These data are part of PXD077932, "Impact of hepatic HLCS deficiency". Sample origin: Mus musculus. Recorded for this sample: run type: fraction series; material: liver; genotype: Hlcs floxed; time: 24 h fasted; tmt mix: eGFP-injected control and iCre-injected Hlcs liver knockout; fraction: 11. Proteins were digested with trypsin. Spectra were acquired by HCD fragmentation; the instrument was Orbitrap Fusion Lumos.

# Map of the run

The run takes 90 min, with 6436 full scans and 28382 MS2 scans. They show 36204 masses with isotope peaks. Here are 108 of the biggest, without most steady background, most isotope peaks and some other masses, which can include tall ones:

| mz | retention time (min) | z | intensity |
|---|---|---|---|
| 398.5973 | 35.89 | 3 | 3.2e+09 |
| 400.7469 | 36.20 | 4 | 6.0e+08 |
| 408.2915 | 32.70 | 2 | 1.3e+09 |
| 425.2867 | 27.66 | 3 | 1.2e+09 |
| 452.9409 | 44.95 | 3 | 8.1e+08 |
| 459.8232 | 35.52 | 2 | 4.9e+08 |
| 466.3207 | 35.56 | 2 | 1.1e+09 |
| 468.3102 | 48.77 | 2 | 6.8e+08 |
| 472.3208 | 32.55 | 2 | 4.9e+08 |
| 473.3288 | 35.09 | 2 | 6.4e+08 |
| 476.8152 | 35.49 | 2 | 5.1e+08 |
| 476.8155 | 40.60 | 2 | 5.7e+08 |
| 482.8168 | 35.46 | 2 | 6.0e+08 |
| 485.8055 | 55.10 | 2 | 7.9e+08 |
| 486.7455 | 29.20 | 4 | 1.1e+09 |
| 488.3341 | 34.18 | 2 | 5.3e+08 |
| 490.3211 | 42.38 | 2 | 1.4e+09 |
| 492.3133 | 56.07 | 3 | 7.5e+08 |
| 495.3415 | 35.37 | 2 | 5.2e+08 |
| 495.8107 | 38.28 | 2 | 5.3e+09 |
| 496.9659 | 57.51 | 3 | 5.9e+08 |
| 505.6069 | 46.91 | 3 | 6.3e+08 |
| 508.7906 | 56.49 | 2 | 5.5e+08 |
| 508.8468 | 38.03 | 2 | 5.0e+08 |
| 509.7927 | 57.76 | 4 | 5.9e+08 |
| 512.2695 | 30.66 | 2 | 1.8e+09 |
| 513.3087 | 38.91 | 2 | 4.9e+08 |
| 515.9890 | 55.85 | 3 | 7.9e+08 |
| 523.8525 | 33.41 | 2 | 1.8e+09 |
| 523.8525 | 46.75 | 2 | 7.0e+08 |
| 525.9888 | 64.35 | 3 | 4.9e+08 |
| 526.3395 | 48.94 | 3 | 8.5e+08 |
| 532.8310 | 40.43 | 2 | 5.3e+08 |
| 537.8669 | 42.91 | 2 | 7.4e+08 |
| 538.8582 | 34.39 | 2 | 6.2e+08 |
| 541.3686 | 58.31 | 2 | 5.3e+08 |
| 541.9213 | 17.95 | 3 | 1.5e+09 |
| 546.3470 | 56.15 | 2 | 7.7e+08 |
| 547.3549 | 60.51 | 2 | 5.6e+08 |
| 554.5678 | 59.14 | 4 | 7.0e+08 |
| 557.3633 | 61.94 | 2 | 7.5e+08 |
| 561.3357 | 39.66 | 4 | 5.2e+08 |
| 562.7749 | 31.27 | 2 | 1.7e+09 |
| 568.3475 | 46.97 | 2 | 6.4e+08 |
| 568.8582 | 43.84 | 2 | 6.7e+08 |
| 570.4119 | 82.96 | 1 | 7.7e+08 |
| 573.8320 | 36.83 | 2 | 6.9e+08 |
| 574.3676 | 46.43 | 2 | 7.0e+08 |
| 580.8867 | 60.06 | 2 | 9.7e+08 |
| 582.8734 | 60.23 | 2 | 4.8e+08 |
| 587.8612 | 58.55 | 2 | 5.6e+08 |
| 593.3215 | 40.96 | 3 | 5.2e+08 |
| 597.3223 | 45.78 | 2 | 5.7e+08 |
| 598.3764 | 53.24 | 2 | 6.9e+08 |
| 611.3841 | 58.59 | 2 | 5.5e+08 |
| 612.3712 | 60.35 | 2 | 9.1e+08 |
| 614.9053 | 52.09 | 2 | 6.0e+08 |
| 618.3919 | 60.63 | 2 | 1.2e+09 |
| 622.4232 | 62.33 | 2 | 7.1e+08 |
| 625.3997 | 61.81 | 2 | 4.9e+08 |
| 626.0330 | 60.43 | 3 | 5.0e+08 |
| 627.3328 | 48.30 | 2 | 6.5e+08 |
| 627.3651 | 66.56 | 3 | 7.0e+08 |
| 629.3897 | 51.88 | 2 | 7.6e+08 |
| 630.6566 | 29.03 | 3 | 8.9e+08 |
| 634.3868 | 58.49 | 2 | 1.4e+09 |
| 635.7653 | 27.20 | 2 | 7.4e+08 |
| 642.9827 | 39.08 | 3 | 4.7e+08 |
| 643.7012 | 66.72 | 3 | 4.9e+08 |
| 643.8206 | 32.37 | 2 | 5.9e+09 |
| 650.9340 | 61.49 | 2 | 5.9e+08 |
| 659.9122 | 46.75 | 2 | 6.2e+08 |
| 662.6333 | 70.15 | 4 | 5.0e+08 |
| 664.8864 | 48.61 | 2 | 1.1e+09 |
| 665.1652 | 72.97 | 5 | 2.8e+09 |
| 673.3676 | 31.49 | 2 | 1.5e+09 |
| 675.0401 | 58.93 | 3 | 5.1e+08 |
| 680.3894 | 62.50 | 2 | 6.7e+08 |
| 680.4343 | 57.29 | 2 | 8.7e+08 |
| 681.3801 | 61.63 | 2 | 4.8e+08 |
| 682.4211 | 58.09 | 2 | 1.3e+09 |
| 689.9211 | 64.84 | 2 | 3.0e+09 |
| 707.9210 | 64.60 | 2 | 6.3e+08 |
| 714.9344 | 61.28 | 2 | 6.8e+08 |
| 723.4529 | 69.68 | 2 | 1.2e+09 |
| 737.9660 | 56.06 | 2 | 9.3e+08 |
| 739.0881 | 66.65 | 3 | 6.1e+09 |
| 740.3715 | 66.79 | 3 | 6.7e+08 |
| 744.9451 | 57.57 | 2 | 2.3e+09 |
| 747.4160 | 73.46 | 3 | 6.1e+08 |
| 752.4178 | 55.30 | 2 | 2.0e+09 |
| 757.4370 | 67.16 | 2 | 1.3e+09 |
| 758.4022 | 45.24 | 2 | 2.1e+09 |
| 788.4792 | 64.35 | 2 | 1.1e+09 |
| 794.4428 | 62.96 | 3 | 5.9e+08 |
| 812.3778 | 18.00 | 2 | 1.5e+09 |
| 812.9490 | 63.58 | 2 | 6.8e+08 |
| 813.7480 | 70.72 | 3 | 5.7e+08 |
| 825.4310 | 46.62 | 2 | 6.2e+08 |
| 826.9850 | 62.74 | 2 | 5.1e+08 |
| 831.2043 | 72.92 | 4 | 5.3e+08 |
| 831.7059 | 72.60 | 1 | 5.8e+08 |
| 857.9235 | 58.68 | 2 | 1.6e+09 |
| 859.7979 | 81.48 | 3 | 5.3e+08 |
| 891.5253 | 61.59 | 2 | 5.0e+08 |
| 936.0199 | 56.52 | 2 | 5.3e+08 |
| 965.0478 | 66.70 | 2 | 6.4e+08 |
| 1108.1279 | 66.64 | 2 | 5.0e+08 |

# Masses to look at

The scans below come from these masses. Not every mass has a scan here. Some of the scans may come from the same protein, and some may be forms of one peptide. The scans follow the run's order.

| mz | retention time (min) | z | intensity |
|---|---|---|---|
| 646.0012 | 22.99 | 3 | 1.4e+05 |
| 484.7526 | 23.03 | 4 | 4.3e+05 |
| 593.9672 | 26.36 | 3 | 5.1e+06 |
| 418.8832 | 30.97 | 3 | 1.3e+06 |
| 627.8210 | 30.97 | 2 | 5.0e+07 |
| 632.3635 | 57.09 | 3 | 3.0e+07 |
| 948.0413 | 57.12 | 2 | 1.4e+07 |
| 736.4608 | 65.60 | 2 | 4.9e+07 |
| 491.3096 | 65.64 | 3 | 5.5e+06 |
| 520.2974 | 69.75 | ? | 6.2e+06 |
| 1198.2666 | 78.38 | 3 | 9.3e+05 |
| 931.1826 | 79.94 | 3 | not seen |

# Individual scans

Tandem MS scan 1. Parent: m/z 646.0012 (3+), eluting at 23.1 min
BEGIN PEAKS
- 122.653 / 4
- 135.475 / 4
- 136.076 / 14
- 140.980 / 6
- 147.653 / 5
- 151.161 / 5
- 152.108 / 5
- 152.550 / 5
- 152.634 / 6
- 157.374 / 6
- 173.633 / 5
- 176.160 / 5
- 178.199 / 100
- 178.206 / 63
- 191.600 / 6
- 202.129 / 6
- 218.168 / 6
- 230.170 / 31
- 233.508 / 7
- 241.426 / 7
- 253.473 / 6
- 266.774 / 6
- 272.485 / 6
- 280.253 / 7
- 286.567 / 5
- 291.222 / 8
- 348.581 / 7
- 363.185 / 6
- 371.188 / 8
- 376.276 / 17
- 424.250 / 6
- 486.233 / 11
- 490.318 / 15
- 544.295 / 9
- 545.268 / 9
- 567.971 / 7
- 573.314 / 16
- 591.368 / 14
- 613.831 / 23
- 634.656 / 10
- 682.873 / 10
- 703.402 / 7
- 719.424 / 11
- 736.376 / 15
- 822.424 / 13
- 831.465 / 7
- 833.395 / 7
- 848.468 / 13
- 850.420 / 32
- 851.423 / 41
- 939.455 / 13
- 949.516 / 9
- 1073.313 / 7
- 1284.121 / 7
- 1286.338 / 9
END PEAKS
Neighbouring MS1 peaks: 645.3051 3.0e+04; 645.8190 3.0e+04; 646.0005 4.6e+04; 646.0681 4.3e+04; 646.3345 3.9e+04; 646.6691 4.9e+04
What each peak is:
| m/z | ion |
|---|---|
| 850.420 | b7 |
| 230.170 | tag ion |
| 376.276 | y1 |
| 573.314 | b5 |
| 736.376 | b6 |
| 490.318 | y2 |
| 591.368 | y3 |
| 136.076 | Imm-Y |
| 822.424 | a7 |
| 848.468 | y5 |
| 719.424 | y4 |
| 949.516 | y6 |
| 833.395 | b7-NH3 |
Proposed sequence: RGYPVYNHTEQTNK[TMT6plex] (99%)

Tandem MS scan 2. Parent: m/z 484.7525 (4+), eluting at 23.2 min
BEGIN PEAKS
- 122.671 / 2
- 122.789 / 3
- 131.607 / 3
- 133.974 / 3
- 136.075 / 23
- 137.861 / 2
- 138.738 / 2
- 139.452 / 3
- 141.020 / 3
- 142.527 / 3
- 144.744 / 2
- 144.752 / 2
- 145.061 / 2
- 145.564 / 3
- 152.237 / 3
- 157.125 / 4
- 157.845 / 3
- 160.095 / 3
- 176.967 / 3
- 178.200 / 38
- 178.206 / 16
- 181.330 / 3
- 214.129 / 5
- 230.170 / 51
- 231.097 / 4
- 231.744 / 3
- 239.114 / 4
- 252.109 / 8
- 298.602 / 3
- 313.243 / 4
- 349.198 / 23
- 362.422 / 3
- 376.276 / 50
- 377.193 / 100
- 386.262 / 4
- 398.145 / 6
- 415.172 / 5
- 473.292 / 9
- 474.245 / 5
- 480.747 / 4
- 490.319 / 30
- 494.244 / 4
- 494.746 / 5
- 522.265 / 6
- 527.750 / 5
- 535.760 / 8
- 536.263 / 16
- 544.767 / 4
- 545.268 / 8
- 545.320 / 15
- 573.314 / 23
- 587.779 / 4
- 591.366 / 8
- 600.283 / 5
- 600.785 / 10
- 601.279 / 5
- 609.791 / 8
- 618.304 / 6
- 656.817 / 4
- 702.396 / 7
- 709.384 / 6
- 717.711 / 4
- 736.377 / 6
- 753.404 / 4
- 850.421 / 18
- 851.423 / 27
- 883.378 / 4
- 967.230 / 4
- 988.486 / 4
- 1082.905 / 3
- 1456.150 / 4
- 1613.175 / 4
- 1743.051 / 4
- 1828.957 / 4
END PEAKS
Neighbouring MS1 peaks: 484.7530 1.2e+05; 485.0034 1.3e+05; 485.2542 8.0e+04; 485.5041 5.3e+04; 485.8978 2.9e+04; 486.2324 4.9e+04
The same neutral mass as scan 1, in a different charge state and at about the same time. Shared peaks include that scan's b5, b6, b7, y1, y2 and y3.
What each peak is:
| m/z | ion |
|---|---|
| 377.193 | b3 |
| 230.170 | tag ion |
| 376.276 | y1 |
| 490.319 | y2 |
| 573.314 | b5 |
| 349.198 | a3 |
| 136.075 | Imm-Y |
| 850.421 | b7 |
| 545.320 | a5 |
| 473.292 | y2-NH3 |
| 591.366 | y3 |
| 252.109 | int(NH) |
| 535.760 | b9-H2O++ |
| 702.396 | y4-NH3 |
| 736.377 | b6 |
| 474.245 | b4 |
| 600.283 | b10-H2O++ |
| 214.129 | b2 |
| 415.172 | int(YNH) |
| 239.114 | int(HT) |
| 231.097 | int(TE) |
| 544.767 | b9++ |
| 494.244 | b8++ |
Proposed sequence: RGYPVYNHTEQTNK[TMT6plex] (99%)

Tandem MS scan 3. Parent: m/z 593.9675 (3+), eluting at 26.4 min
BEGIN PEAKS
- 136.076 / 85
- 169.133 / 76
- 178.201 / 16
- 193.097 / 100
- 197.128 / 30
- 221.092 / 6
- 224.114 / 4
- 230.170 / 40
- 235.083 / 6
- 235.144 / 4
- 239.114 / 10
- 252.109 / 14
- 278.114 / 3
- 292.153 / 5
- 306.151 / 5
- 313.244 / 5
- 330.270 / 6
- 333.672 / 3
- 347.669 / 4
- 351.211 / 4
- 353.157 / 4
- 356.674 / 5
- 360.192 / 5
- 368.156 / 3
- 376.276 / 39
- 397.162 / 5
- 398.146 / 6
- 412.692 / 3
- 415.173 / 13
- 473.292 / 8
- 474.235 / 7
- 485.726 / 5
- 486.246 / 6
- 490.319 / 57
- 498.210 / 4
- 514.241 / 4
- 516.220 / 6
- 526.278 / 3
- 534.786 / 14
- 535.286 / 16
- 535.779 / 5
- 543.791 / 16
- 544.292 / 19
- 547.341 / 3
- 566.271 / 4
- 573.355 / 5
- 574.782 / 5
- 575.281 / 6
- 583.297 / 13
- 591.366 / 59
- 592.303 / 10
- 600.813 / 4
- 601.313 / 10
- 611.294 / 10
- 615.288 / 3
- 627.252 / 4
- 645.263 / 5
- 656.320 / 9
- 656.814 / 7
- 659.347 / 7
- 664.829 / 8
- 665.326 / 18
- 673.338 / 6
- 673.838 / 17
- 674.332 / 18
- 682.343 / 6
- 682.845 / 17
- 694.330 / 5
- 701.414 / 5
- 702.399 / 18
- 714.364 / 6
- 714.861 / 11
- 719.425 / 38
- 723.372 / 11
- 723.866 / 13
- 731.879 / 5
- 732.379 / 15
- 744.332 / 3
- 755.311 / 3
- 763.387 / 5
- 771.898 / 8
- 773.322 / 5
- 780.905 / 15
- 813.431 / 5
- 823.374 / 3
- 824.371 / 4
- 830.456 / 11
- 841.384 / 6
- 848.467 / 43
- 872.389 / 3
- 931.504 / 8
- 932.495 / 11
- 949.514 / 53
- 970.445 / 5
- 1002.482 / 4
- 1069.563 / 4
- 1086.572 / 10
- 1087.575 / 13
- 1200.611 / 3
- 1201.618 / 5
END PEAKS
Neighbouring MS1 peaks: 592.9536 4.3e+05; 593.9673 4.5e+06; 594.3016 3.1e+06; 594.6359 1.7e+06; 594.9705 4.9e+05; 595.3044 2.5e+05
Relative to scan 2, the neutral mass is about 156.10 Da lighter. The peaks in common include that scan's y1, y2 and y3. Shifted by that mass: scan 2's b3 to 221.092 (b2 here).
What each peak is:
| m/z | ion |
|---|---|
| 193.097 | a2 |
| 136.076 | Imm-Y |
| 169.133 | int(PV-CO) |
| 591.366 | y3 |
| 490.319 | y2 |
| 949.514 | y6 |
| 848.467 | y5 |
| 230.170 | tag ion |
| 376.276 | y1 |
| 719.425 | y4 |
| 197.128 | int(PV) |
| 544.292 | y7++ isotope |
| 702.399 | y4-NH3 |
| 535.286 | y7-H2O++ isotope |
| 543.791 | y7++ |
| 534.786 | y7-H2O++ |
| 252.109 | int(NH) |
| 1087.575 | y7 isotope |
| 415.173 | int(YNH) |
| 723.372 | y10-NH3++ |
| 932.495 | y6-NH3 |
| 830.456 | y5-H2O |
| 239.114 | int(HT) |
| 611.294 | int(PVYNH) |
| 1086.572 | y7 |
| 592.303 | y8-NH3++ |
| 771.898 | y11-NH3++ |
| 473.292 | y2-NH3 |
| 931.504 | y6-H2O |
| 474.235 | int(PVYN) |
| 221.092 | b2 |
| 516.220 | int(YNHT) |
| 682.343 | y9++ |
| 673.338 | y9-H2O++ |
| 360.192 | int(YPV) |
| 701.414 | y4-H2O |
| 731.879 | y10++ |
| 573.355 | y3-H2O |
| 514.241 | int(VYNH) |
| 224.114 | int(NH-CO) |
| 600.813 | y8++ |
| 351.211 | y4-H2O++ |
| 353.157 | int(NHT) |
| 278.114 | int(YN) |
| 1200.611 | y8 |
| 368.156 | int(HTE) |
Proposed sequence: GYPVYNHTEQTNK[TMT6plex] (99%)

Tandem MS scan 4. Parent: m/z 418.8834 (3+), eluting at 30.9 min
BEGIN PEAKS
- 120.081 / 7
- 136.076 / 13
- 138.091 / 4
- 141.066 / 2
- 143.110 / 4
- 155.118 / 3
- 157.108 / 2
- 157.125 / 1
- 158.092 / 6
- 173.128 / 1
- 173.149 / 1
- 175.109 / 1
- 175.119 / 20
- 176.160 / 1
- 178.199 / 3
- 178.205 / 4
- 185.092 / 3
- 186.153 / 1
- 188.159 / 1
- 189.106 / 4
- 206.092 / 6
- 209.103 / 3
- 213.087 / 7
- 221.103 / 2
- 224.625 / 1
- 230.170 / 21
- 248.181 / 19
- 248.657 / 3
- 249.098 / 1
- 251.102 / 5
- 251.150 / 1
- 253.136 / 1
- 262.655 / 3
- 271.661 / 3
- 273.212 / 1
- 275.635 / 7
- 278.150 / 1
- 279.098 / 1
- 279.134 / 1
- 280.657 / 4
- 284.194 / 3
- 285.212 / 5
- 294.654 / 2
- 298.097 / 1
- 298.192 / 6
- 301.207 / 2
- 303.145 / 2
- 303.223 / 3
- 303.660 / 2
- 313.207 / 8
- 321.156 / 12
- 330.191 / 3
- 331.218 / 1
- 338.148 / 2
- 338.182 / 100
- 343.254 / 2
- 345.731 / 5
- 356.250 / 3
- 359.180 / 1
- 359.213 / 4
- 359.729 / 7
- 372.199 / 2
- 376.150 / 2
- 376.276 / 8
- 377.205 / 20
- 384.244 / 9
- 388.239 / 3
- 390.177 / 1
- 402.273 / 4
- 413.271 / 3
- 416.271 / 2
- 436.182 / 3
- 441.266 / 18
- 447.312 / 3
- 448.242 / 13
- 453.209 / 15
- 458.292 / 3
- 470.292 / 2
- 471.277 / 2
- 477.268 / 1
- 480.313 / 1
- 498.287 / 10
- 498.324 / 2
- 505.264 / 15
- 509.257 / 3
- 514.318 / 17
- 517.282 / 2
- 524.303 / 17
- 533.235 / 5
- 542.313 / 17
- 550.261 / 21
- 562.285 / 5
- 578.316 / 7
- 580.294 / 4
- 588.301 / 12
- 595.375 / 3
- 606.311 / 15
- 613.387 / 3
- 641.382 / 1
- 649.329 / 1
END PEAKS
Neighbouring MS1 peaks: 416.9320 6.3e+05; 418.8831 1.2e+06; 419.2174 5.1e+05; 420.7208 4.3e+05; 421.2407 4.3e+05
What each peak is:
| m/z | ion |
|---|---|
| 338.182 | y2 |
| 230.170 | tag ion |
| 550.261 | y4 |
| 377.205 | b1 |
| 175.119 | y1 |
| 441.266 | b3-CH4SO |
| 542.313 | b4-CH4SO |
| 505.264 | b3 |
| 606.311 | b4 |
| 453.209 | y3 |
| 136.076 | Imm-Y |
| 448.242 | b2 |
| 588.301 | b4-H2O |
| 321.156 | y2-NH3 |
| 384.244 | b2-CH4SO |
| 578.316 | a4 |
| 275.635 | y4++ |
| 213.087 | int(PD) |
| 158.092 | y1-NH3 |
| 251.102 | int(DY-CO) |
| 533.235 | y4-NH3 |
| 185.092 | int(PD-CO) |
| 436.182 | y3-NH3 |
| 376.150 | int(PDY) |
| 157.108 | y1-H2O |
| 641.382 | b5-CH4SO |
| 477.268 | a3 |
| 279.098 | int(DY) |
| 649.329 | y5 |
Proposed sequence: [TMT6plex]-M[Oxidation]AGTVPDYR (99%)

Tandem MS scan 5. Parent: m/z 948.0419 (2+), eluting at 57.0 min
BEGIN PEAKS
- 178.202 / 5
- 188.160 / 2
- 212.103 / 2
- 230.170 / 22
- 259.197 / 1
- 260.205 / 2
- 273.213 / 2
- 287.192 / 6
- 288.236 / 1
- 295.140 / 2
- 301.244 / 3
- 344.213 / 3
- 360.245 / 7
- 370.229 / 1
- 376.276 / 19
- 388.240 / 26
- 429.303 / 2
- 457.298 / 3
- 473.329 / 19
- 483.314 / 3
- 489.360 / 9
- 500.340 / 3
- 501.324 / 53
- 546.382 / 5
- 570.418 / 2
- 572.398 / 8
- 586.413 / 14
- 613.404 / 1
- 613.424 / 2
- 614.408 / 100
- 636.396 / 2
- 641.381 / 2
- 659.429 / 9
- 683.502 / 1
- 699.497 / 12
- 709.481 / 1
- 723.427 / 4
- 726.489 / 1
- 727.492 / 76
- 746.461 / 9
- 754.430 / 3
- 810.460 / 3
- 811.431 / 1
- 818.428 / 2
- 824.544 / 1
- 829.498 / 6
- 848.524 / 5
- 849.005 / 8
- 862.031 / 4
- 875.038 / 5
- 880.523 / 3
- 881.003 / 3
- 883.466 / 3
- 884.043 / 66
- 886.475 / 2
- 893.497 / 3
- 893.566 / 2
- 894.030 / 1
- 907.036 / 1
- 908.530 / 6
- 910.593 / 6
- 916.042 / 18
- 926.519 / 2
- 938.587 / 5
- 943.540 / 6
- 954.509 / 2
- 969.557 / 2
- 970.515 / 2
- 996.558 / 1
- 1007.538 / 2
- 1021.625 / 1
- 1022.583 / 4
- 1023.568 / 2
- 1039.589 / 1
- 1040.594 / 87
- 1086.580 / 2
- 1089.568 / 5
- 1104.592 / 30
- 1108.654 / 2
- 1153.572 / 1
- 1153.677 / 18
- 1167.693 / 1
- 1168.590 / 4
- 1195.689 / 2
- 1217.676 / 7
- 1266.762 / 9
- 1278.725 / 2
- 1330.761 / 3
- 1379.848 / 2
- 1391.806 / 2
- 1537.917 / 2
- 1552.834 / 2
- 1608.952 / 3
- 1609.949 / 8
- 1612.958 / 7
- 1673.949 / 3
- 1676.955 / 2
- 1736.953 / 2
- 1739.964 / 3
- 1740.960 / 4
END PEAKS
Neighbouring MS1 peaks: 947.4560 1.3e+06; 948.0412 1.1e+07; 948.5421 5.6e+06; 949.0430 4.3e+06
What each peak is:
| m/z | ion |
|---|---|
| 614.408 | b4 |
| 727.492 | b5 |
| 501.324 | b3 |
| 1104.592 | y8-CH4SO |
| 388.240 | b2 |
| 230.170 | tag ion |
| 473.329 | a3 |
| 376.276 | y1 |
| 916.042 | prec-CH4SO++ |
| 586.413 | a4 |
| 699.497 | a5 |
| 746.461 | y5-CH4SO |
| 489.360 | y2 |
| 659.429 | y4-CH4SO |
| 572.398 | y3-CH4SO |
| 360.245 | a2 |
| 1217.676 | y9-CH4SO |
| 910.593 | a7 |
| 287.192 | b1 |
| 938.587 | b7 |
| 723.427 | y4 |
| 1168.590 | y8 |
| 754.430 | y11++ |
| 1330.761 | y10-CH4SO |
| 810.460 | y5 |
| 893.497 | y6-CH4SO |
| 483.314 | b3-H2O |
| 636.396 | y3 |
| 212.103 | int(PN) |
| 1007.538 | y7-CH4SO |
| 1108.654 | b9-CH4SO |
| 1195.689 | b10-CH4SO |
| 259.197 | a1 |
| 824.544 | b6 |
| 370.229 | b2-H2O |
| 1021.625 | b8-CH4SO |
| 709.481 | b5-H2O |
Proposed sequence: [TMT6plex]-GTILLPNM[Oxidation]SSM[Oxidation]LK[TMT6plex] (50%); else [TMT6plex]-GTILIPNM[Oxidation]SSM[Oxidation]LK[TMT6plex] (50%)
These differ only by I and L, which have the same mass.

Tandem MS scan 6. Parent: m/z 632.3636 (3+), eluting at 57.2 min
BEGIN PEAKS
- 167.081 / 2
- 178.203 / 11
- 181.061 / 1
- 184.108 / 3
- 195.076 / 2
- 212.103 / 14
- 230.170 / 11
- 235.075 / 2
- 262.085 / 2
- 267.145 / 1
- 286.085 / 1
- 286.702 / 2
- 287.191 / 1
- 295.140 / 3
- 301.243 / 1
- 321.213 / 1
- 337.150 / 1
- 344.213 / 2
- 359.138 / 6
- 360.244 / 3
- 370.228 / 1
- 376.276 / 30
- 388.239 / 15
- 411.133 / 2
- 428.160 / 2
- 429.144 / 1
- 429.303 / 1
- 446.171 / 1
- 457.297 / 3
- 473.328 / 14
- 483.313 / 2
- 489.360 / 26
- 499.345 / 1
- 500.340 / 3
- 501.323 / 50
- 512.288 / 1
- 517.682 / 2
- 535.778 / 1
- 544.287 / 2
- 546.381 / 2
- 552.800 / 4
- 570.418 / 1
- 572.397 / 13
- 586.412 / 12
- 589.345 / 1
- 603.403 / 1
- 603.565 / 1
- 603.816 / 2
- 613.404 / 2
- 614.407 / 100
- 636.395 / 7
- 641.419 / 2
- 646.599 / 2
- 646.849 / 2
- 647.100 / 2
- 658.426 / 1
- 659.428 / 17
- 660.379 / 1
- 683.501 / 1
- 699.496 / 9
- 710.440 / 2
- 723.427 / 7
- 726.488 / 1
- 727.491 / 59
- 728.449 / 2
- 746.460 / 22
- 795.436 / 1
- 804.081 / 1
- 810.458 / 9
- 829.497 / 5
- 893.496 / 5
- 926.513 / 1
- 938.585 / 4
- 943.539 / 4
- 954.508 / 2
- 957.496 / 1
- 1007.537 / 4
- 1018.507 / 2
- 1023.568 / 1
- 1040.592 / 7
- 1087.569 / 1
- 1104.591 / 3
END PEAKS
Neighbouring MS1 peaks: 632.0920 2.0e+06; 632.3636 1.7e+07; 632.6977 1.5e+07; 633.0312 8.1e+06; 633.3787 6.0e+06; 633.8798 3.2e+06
What each peak is:
| m/z | ion |
|---|---|
| 614.407 | b4 |
| 727.491 | b5 |
| 501.323 | b3 |
| 376.276 | y1 |
| 489.360 | y2 |
| 746.460 | y5-CH4SO |
| 659.428 | y4-CH4SO |
| 388.239 | b2 |
| 212.103 | int(PN) |
| 473.328 | a3 |
| 572.397 | y3-CH4SO |
| 586.412 | a4 |
| 230.170 | tag ion |
| 699.496 | a5 |
| 810.458 | y5 |
| 723.427 | y4 |
| 636.395 | y3 |
| 359.138 | int(PNM[Oxidation]) |
| 893.496 | y6-CH4SO |
| 938.585 | b7 |
| 1007.537 | y7-CH4SO |
| 184.108 | int(PN-CO) |
| 1104.591 | y8-CH4SO |
| 360.244 | a2 |
| 483.313 | b3-H2O |
| 262.085 | int(NM[Oxidation]) |
| 235.075 | int(M[Oxidation]S) |
| 287.191 | b1 |
| 446.171 | int(PNM[Oxidation]S) |
| 957.496 | y6 |
| 370.228 | b2-H2O |
Proposed sequence: [TMT6plex]-GTILLPNM[Oxidation]SSM[Oxidation]LK[TMT6plex] (50%); else [TMT6plex]-GTILIPNM[Oxidation]SSM[Oxidation]LK[TMT6plex] (50%)
These differ only by I and L, which have the same mass.

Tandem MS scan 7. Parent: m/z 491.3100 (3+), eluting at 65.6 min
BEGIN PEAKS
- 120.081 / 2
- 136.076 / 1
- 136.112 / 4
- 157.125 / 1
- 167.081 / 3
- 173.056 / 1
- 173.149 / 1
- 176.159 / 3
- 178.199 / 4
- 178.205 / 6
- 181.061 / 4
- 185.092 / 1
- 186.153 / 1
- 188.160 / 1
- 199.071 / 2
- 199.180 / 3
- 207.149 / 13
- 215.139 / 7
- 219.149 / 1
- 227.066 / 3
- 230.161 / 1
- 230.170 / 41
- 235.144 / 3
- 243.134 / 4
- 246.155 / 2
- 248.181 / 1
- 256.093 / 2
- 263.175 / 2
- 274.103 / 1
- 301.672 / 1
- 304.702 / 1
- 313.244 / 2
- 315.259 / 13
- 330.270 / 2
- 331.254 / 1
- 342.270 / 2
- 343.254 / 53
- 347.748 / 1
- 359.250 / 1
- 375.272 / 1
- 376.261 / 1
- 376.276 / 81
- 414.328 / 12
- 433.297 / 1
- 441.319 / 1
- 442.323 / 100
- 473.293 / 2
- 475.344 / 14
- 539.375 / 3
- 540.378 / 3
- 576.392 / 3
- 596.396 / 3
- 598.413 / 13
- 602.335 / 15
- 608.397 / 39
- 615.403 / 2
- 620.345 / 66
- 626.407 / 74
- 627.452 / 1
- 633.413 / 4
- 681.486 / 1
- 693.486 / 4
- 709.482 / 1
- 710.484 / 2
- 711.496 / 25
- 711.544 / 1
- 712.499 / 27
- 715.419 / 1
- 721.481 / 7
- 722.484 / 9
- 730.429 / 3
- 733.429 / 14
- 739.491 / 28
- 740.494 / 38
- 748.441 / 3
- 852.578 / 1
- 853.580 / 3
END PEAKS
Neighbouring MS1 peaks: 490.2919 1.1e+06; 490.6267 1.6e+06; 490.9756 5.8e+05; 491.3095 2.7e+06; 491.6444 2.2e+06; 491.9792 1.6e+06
What each peak is:
| m/z | ion |
|---|---|
| 442.323 | b2 |
| 376.276 | y1 |
| 626.407 | b4 |
| 620.345 | y3 |
| 343.254 | b1 |
| 230.170 | tag ion |
| 608.397 | b4-H2O |
| 739.491 | b5 |
| 711.496 | a5 |
| 602.335 | y3-H2O |
| 733.429 | y4 |
| 598.413 | a4 |
| 315.259 | a1 |
| 414.328 | a2 |
| 721.481 | b5-H2O |
| 215.139 | int(LE-CO) |
| 243.134 | int(LE) |
| 539.375 | b3 |
| 167.081 | int(PS-H2O) |
| 246.155 | y2++ |
| 473.293 | y2-H2O |
| 359.250 | y1-NH3 |
| 185.092 | int(PS) |
| 715.419 | y4-H2O |
| 852.578 | b6 |
| 301.672 | y3-H2O++ |
Proposed sequence: [TMT6plex]-LVPSLLEDK[TMT6plex] (99%)

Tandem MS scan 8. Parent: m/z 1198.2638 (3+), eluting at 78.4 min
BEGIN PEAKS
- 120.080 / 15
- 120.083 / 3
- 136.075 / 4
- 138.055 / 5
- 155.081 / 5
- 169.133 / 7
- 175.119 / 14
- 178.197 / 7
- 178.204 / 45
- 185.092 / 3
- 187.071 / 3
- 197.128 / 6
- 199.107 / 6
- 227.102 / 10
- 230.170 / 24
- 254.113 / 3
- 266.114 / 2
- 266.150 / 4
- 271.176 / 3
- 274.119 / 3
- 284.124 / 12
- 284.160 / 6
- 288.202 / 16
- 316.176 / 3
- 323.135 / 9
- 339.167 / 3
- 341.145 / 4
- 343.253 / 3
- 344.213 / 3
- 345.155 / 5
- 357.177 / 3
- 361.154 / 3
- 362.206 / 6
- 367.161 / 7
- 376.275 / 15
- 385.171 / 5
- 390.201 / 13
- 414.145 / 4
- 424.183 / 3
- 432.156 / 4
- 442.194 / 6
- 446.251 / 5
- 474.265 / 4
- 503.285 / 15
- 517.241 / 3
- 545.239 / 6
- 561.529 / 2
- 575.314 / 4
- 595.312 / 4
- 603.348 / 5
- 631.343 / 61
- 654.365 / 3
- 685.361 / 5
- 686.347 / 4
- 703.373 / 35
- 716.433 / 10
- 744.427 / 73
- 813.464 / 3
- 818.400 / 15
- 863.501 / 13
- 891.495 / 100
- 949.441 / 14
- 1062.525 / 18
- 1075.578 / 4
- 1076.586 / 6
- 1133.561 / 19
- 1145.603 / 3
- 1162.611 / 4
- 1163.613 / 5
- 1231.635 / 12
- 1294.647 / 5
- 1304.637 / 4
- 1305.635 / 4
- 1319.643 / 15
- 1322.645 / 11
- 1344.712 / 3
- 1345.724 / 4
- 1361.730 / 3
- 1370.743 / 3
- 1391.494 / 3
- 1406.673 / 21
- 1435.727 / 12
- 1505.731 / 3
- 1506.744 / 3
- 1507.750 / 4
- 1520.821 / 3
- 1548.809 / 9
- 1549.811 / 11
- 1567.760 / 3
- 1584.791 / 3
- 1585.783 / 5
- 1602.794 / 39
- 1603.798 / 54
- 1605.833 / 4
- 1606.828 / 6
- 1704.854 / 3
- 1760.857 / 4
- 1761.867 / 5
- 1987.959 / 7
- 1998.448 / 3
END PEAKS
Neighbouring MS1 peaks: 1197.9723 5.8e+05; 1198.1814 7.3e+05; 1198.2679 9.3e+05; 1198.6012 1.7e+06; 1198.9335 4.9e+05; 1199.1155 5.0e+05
What each peak is:
| m/z | ion |
|---|---|
| 891.495 | b5 |
| 744.427 | b4 |
| 631.343 | b3 |
| 1603.798 | y14 isotope |
| 1602.794 | y14 |
| 703.373 | y6 |
| 230.170 | tag ion |
| 1406.673 | y12 |
| 1133.561 | y10 |
| 1062.525 | y9 |
| 288.202 | y2 |
| 503.285 | b2 |
| 818.400 | y7 |
| 1319.643 | y11 |
| 120.080 | Imm-F |
| 175.119 | y1 |
| 949.441 | y8 |
| 390.201 | b1 |
| 863.501 | a5 |
| 284.124 | int(GPE) |
| 1435.727 | b10 |
| 1322.645 | b9 |
| 1549.811 | b11 isotope |
| 227.102 | int(PE) |
| 716.433 | a4 |
| 1548.809 | b11 |
| 169.133 | int(PV-CO) |
| 197.128 | int(PV) |
| 1076.586 | b7 isotope |
| 199.107 | int(TP) |
| 362.206 | a1 |
| 545.239 | int(PSSC[Carbamidomethyl]L) |
| 1606.828 | b12 isotope |
| 284.160 | int(PVS) |
| 603.348 | a3 |
| 345.155 | int(SWA) |
| 155.081 | int(GP) |
| 1761.867 | y16 isotope |
| 1585.783 | y14-H2O isotope |
| 1294.647 | a9 |
| 685.361 | y6-H2O |
| 385.171 | int(PEGT) |
| 1163.613 | b8 isotope |
| 1162.611 | b8 |
| 474.265 | y4 |
| 575.314 | y5 |
| 1605.833 | b12 |
| 1507.750 | y13 2nd isotope |
| 1075.578 | b7 |
| 686.347 | y6-NH3 |
| 1305.635 | b9-H2O isotope |
| 341.145 | int(GPEG) |
| 1760.857 | y16 |
| 266.150 | int(PVS-H2O) |
| 1304.637 | b9-H2O |
| 432.156 | int(PSSC[Carbamidomethyl]) |
| 1506.744 | y13 isotope |
| 1520.821 | a11 |
| 654.365 | int(PVSWAL) |
| 361.154 | int(SC[Carbamidomethyl]L) |
| 1505.731 | y13 |
| 1584.791 | y14-H2O |
| 271.176 | y2-NH3 |
| 274.119 | int(C[Carbamidomethyl]L) |
| 185.092 | int(PS) |
| 187.071 | int(EG) |
| 266.114 | int(GPE-H2O) |
Proposed sequence: [TMT6plex]-C[Carbamidomethyl]IQIFPSSC[Carbamidomethyl]LLGPEGTPVSWALMDQTGEIR isolated at M+1 (99%)

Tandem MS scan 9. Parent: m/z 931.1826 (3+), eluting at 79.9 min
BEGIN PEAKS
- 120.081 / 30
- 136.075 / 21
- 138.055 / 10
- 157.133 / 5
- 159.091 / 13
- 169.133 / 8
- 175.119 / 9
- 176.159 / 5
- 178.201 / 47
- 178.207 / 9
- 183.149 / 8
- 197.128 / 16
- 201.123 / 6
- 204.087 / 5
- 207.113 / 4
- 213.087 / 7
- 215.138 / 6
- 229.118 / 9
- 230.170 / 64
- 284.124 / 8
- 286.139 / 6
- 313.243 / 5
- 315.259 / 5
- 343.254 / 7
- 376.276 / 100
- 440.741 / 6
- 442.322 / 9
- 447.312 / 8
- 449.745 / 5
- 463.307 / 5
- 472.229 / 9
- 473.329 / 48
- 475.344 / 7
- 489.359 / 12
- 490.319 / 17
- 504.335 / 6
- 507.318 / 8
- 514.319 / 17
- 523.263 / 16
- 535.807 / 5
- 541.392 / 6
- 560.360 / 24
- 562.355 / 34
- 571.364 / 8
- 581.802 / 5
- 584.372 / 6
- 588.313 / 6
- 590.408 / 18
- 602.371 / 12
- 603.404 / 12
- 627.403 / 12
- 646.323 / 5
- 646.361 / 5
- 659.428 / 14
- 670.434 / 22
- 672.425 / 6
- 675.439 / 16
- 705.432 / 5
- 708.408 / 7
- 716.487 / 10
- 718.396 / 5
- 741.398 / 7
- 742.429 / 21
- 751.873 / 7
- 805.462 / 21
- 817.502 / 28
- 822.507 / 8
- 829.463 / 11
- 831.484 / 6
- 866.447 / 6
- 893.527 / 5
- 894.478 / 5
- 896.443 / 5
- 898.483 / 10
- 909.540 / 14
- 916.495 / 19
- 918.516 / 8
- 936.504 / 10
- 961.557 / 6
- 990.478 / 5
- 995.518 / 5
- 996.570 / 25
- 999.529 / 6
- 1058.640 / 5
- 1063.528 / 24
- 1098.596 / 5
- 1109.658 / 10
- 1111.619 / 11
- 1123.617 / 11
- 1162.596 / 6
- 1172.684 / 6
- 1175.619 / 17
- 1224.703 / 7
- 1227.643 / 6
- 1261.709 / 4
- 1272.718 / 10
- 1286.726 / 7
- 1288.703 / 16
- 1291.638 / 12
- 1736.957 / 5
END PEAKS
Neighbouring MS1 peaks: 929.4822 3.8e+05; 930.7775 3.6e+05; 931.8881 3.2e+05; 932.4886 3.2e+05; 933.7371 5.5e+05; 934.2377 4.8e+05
What each peak is:
| m/z | ion |
|---|---|
| 376.276 | y1 |
| 230.170 | tag ion |
| 120.081 | Imm-F |
| 817.502 | b5 |
| 670.434 | b4 |
| 136.075 | Imm-Y |
| 1175.619 | y18++ |
| 490.319 | y2 |
| 603.404 | y3 |
| 1123.617 | y7 |
| 716.487 | y4 |
| 442.322 | b2 |
| 284.124 | int(PDA) |
| 343.254 | b1 |
| 1286.726 | b9 |
| 1172.684 | b8 |
| 286.139 | int(DAV) |
| 541.392 | b3 |
| 315.259 | a1 |
| 1058.640 | b7 |
Proposed sequence: [TMT6plex]-IVVEFLQNNPDAVYEDLINK[TMT6plex] (99%)
Another precursor seems to contribute: [TMT6plex]-LIDM[Oxidation]LSEAGLPVIEATSFVSPK[TMT6plex]/3 at m/z 931.19, with y2 473.329, y3 560.360, b3 571.364, y4 659.428, b4 718.396, b5 831.484, y6 893.527, b6 918.516, b10 1288.703

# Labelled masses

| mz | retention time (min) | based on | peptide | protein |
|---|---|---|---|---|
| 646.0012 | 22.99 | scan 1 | RGYPVYNHTEQTNK[TMT6plex] | Gm4952 |
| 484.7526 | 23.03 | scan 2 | RGYPVYNHTEQTNK[TMT6plex] | Gm4952 |
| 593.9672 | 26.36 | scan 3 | GYPVYNHTEQTNK[TMT6plex] | Gm4952 |
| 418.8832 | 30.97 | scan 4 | [TMT6plex]-M[Oxidation]AGTVPDYR | Gm4952 |
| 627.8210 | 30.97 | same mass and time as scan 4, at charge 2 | [TMT6plex]-M[Oxidation]AGTVPDYR | Gm4952 |
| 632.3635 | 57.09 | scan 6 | [TMT6plex]-GTILLPNM[Oxidation]SSM[Oxidation]LK[TMT6plex] (I or L uncertain) | Cyp2d9 |
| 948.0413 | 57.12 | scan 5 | [TMT6plex]-GTILLPNM[Oxidation]SSM[Oxidation]LK[TMT6plex] (I or L uncertain) | Cyp2d9 |
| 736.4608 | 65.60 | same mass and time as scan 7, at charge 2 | [TMT6plex]-LVPSLLEDK[TMT6plex] | Gm4952 |
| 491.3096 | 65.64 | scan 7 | [TMT6plex]-LVPSLLEDK[TMT6plex] | Gm4952 |
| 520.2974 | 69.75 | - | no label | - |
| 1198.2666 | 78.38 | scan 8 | [TMT6plex]-C[Carbamidomethyl]IQIFPSSC[Carbamidomethyl]LLGPEGTPVSWALMDQTGEIR isolated at M+1 | Gm4952 |
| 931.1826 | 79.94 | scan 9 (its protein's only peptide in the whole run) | [TMT6plex]-IVVEFLQNNPDAVYEDLINK[TMT6plex] | Dnmt1 (rests on one peptide) |

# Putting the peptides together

- Scans 1, 2, 3, 4, 7 and 8: 5 peptides of Glycine N-acyltransferase-like protein (Gm4952, Q5FW57). These scans cover residues 142-150, 200-238 and 257-270 of its 296 residues.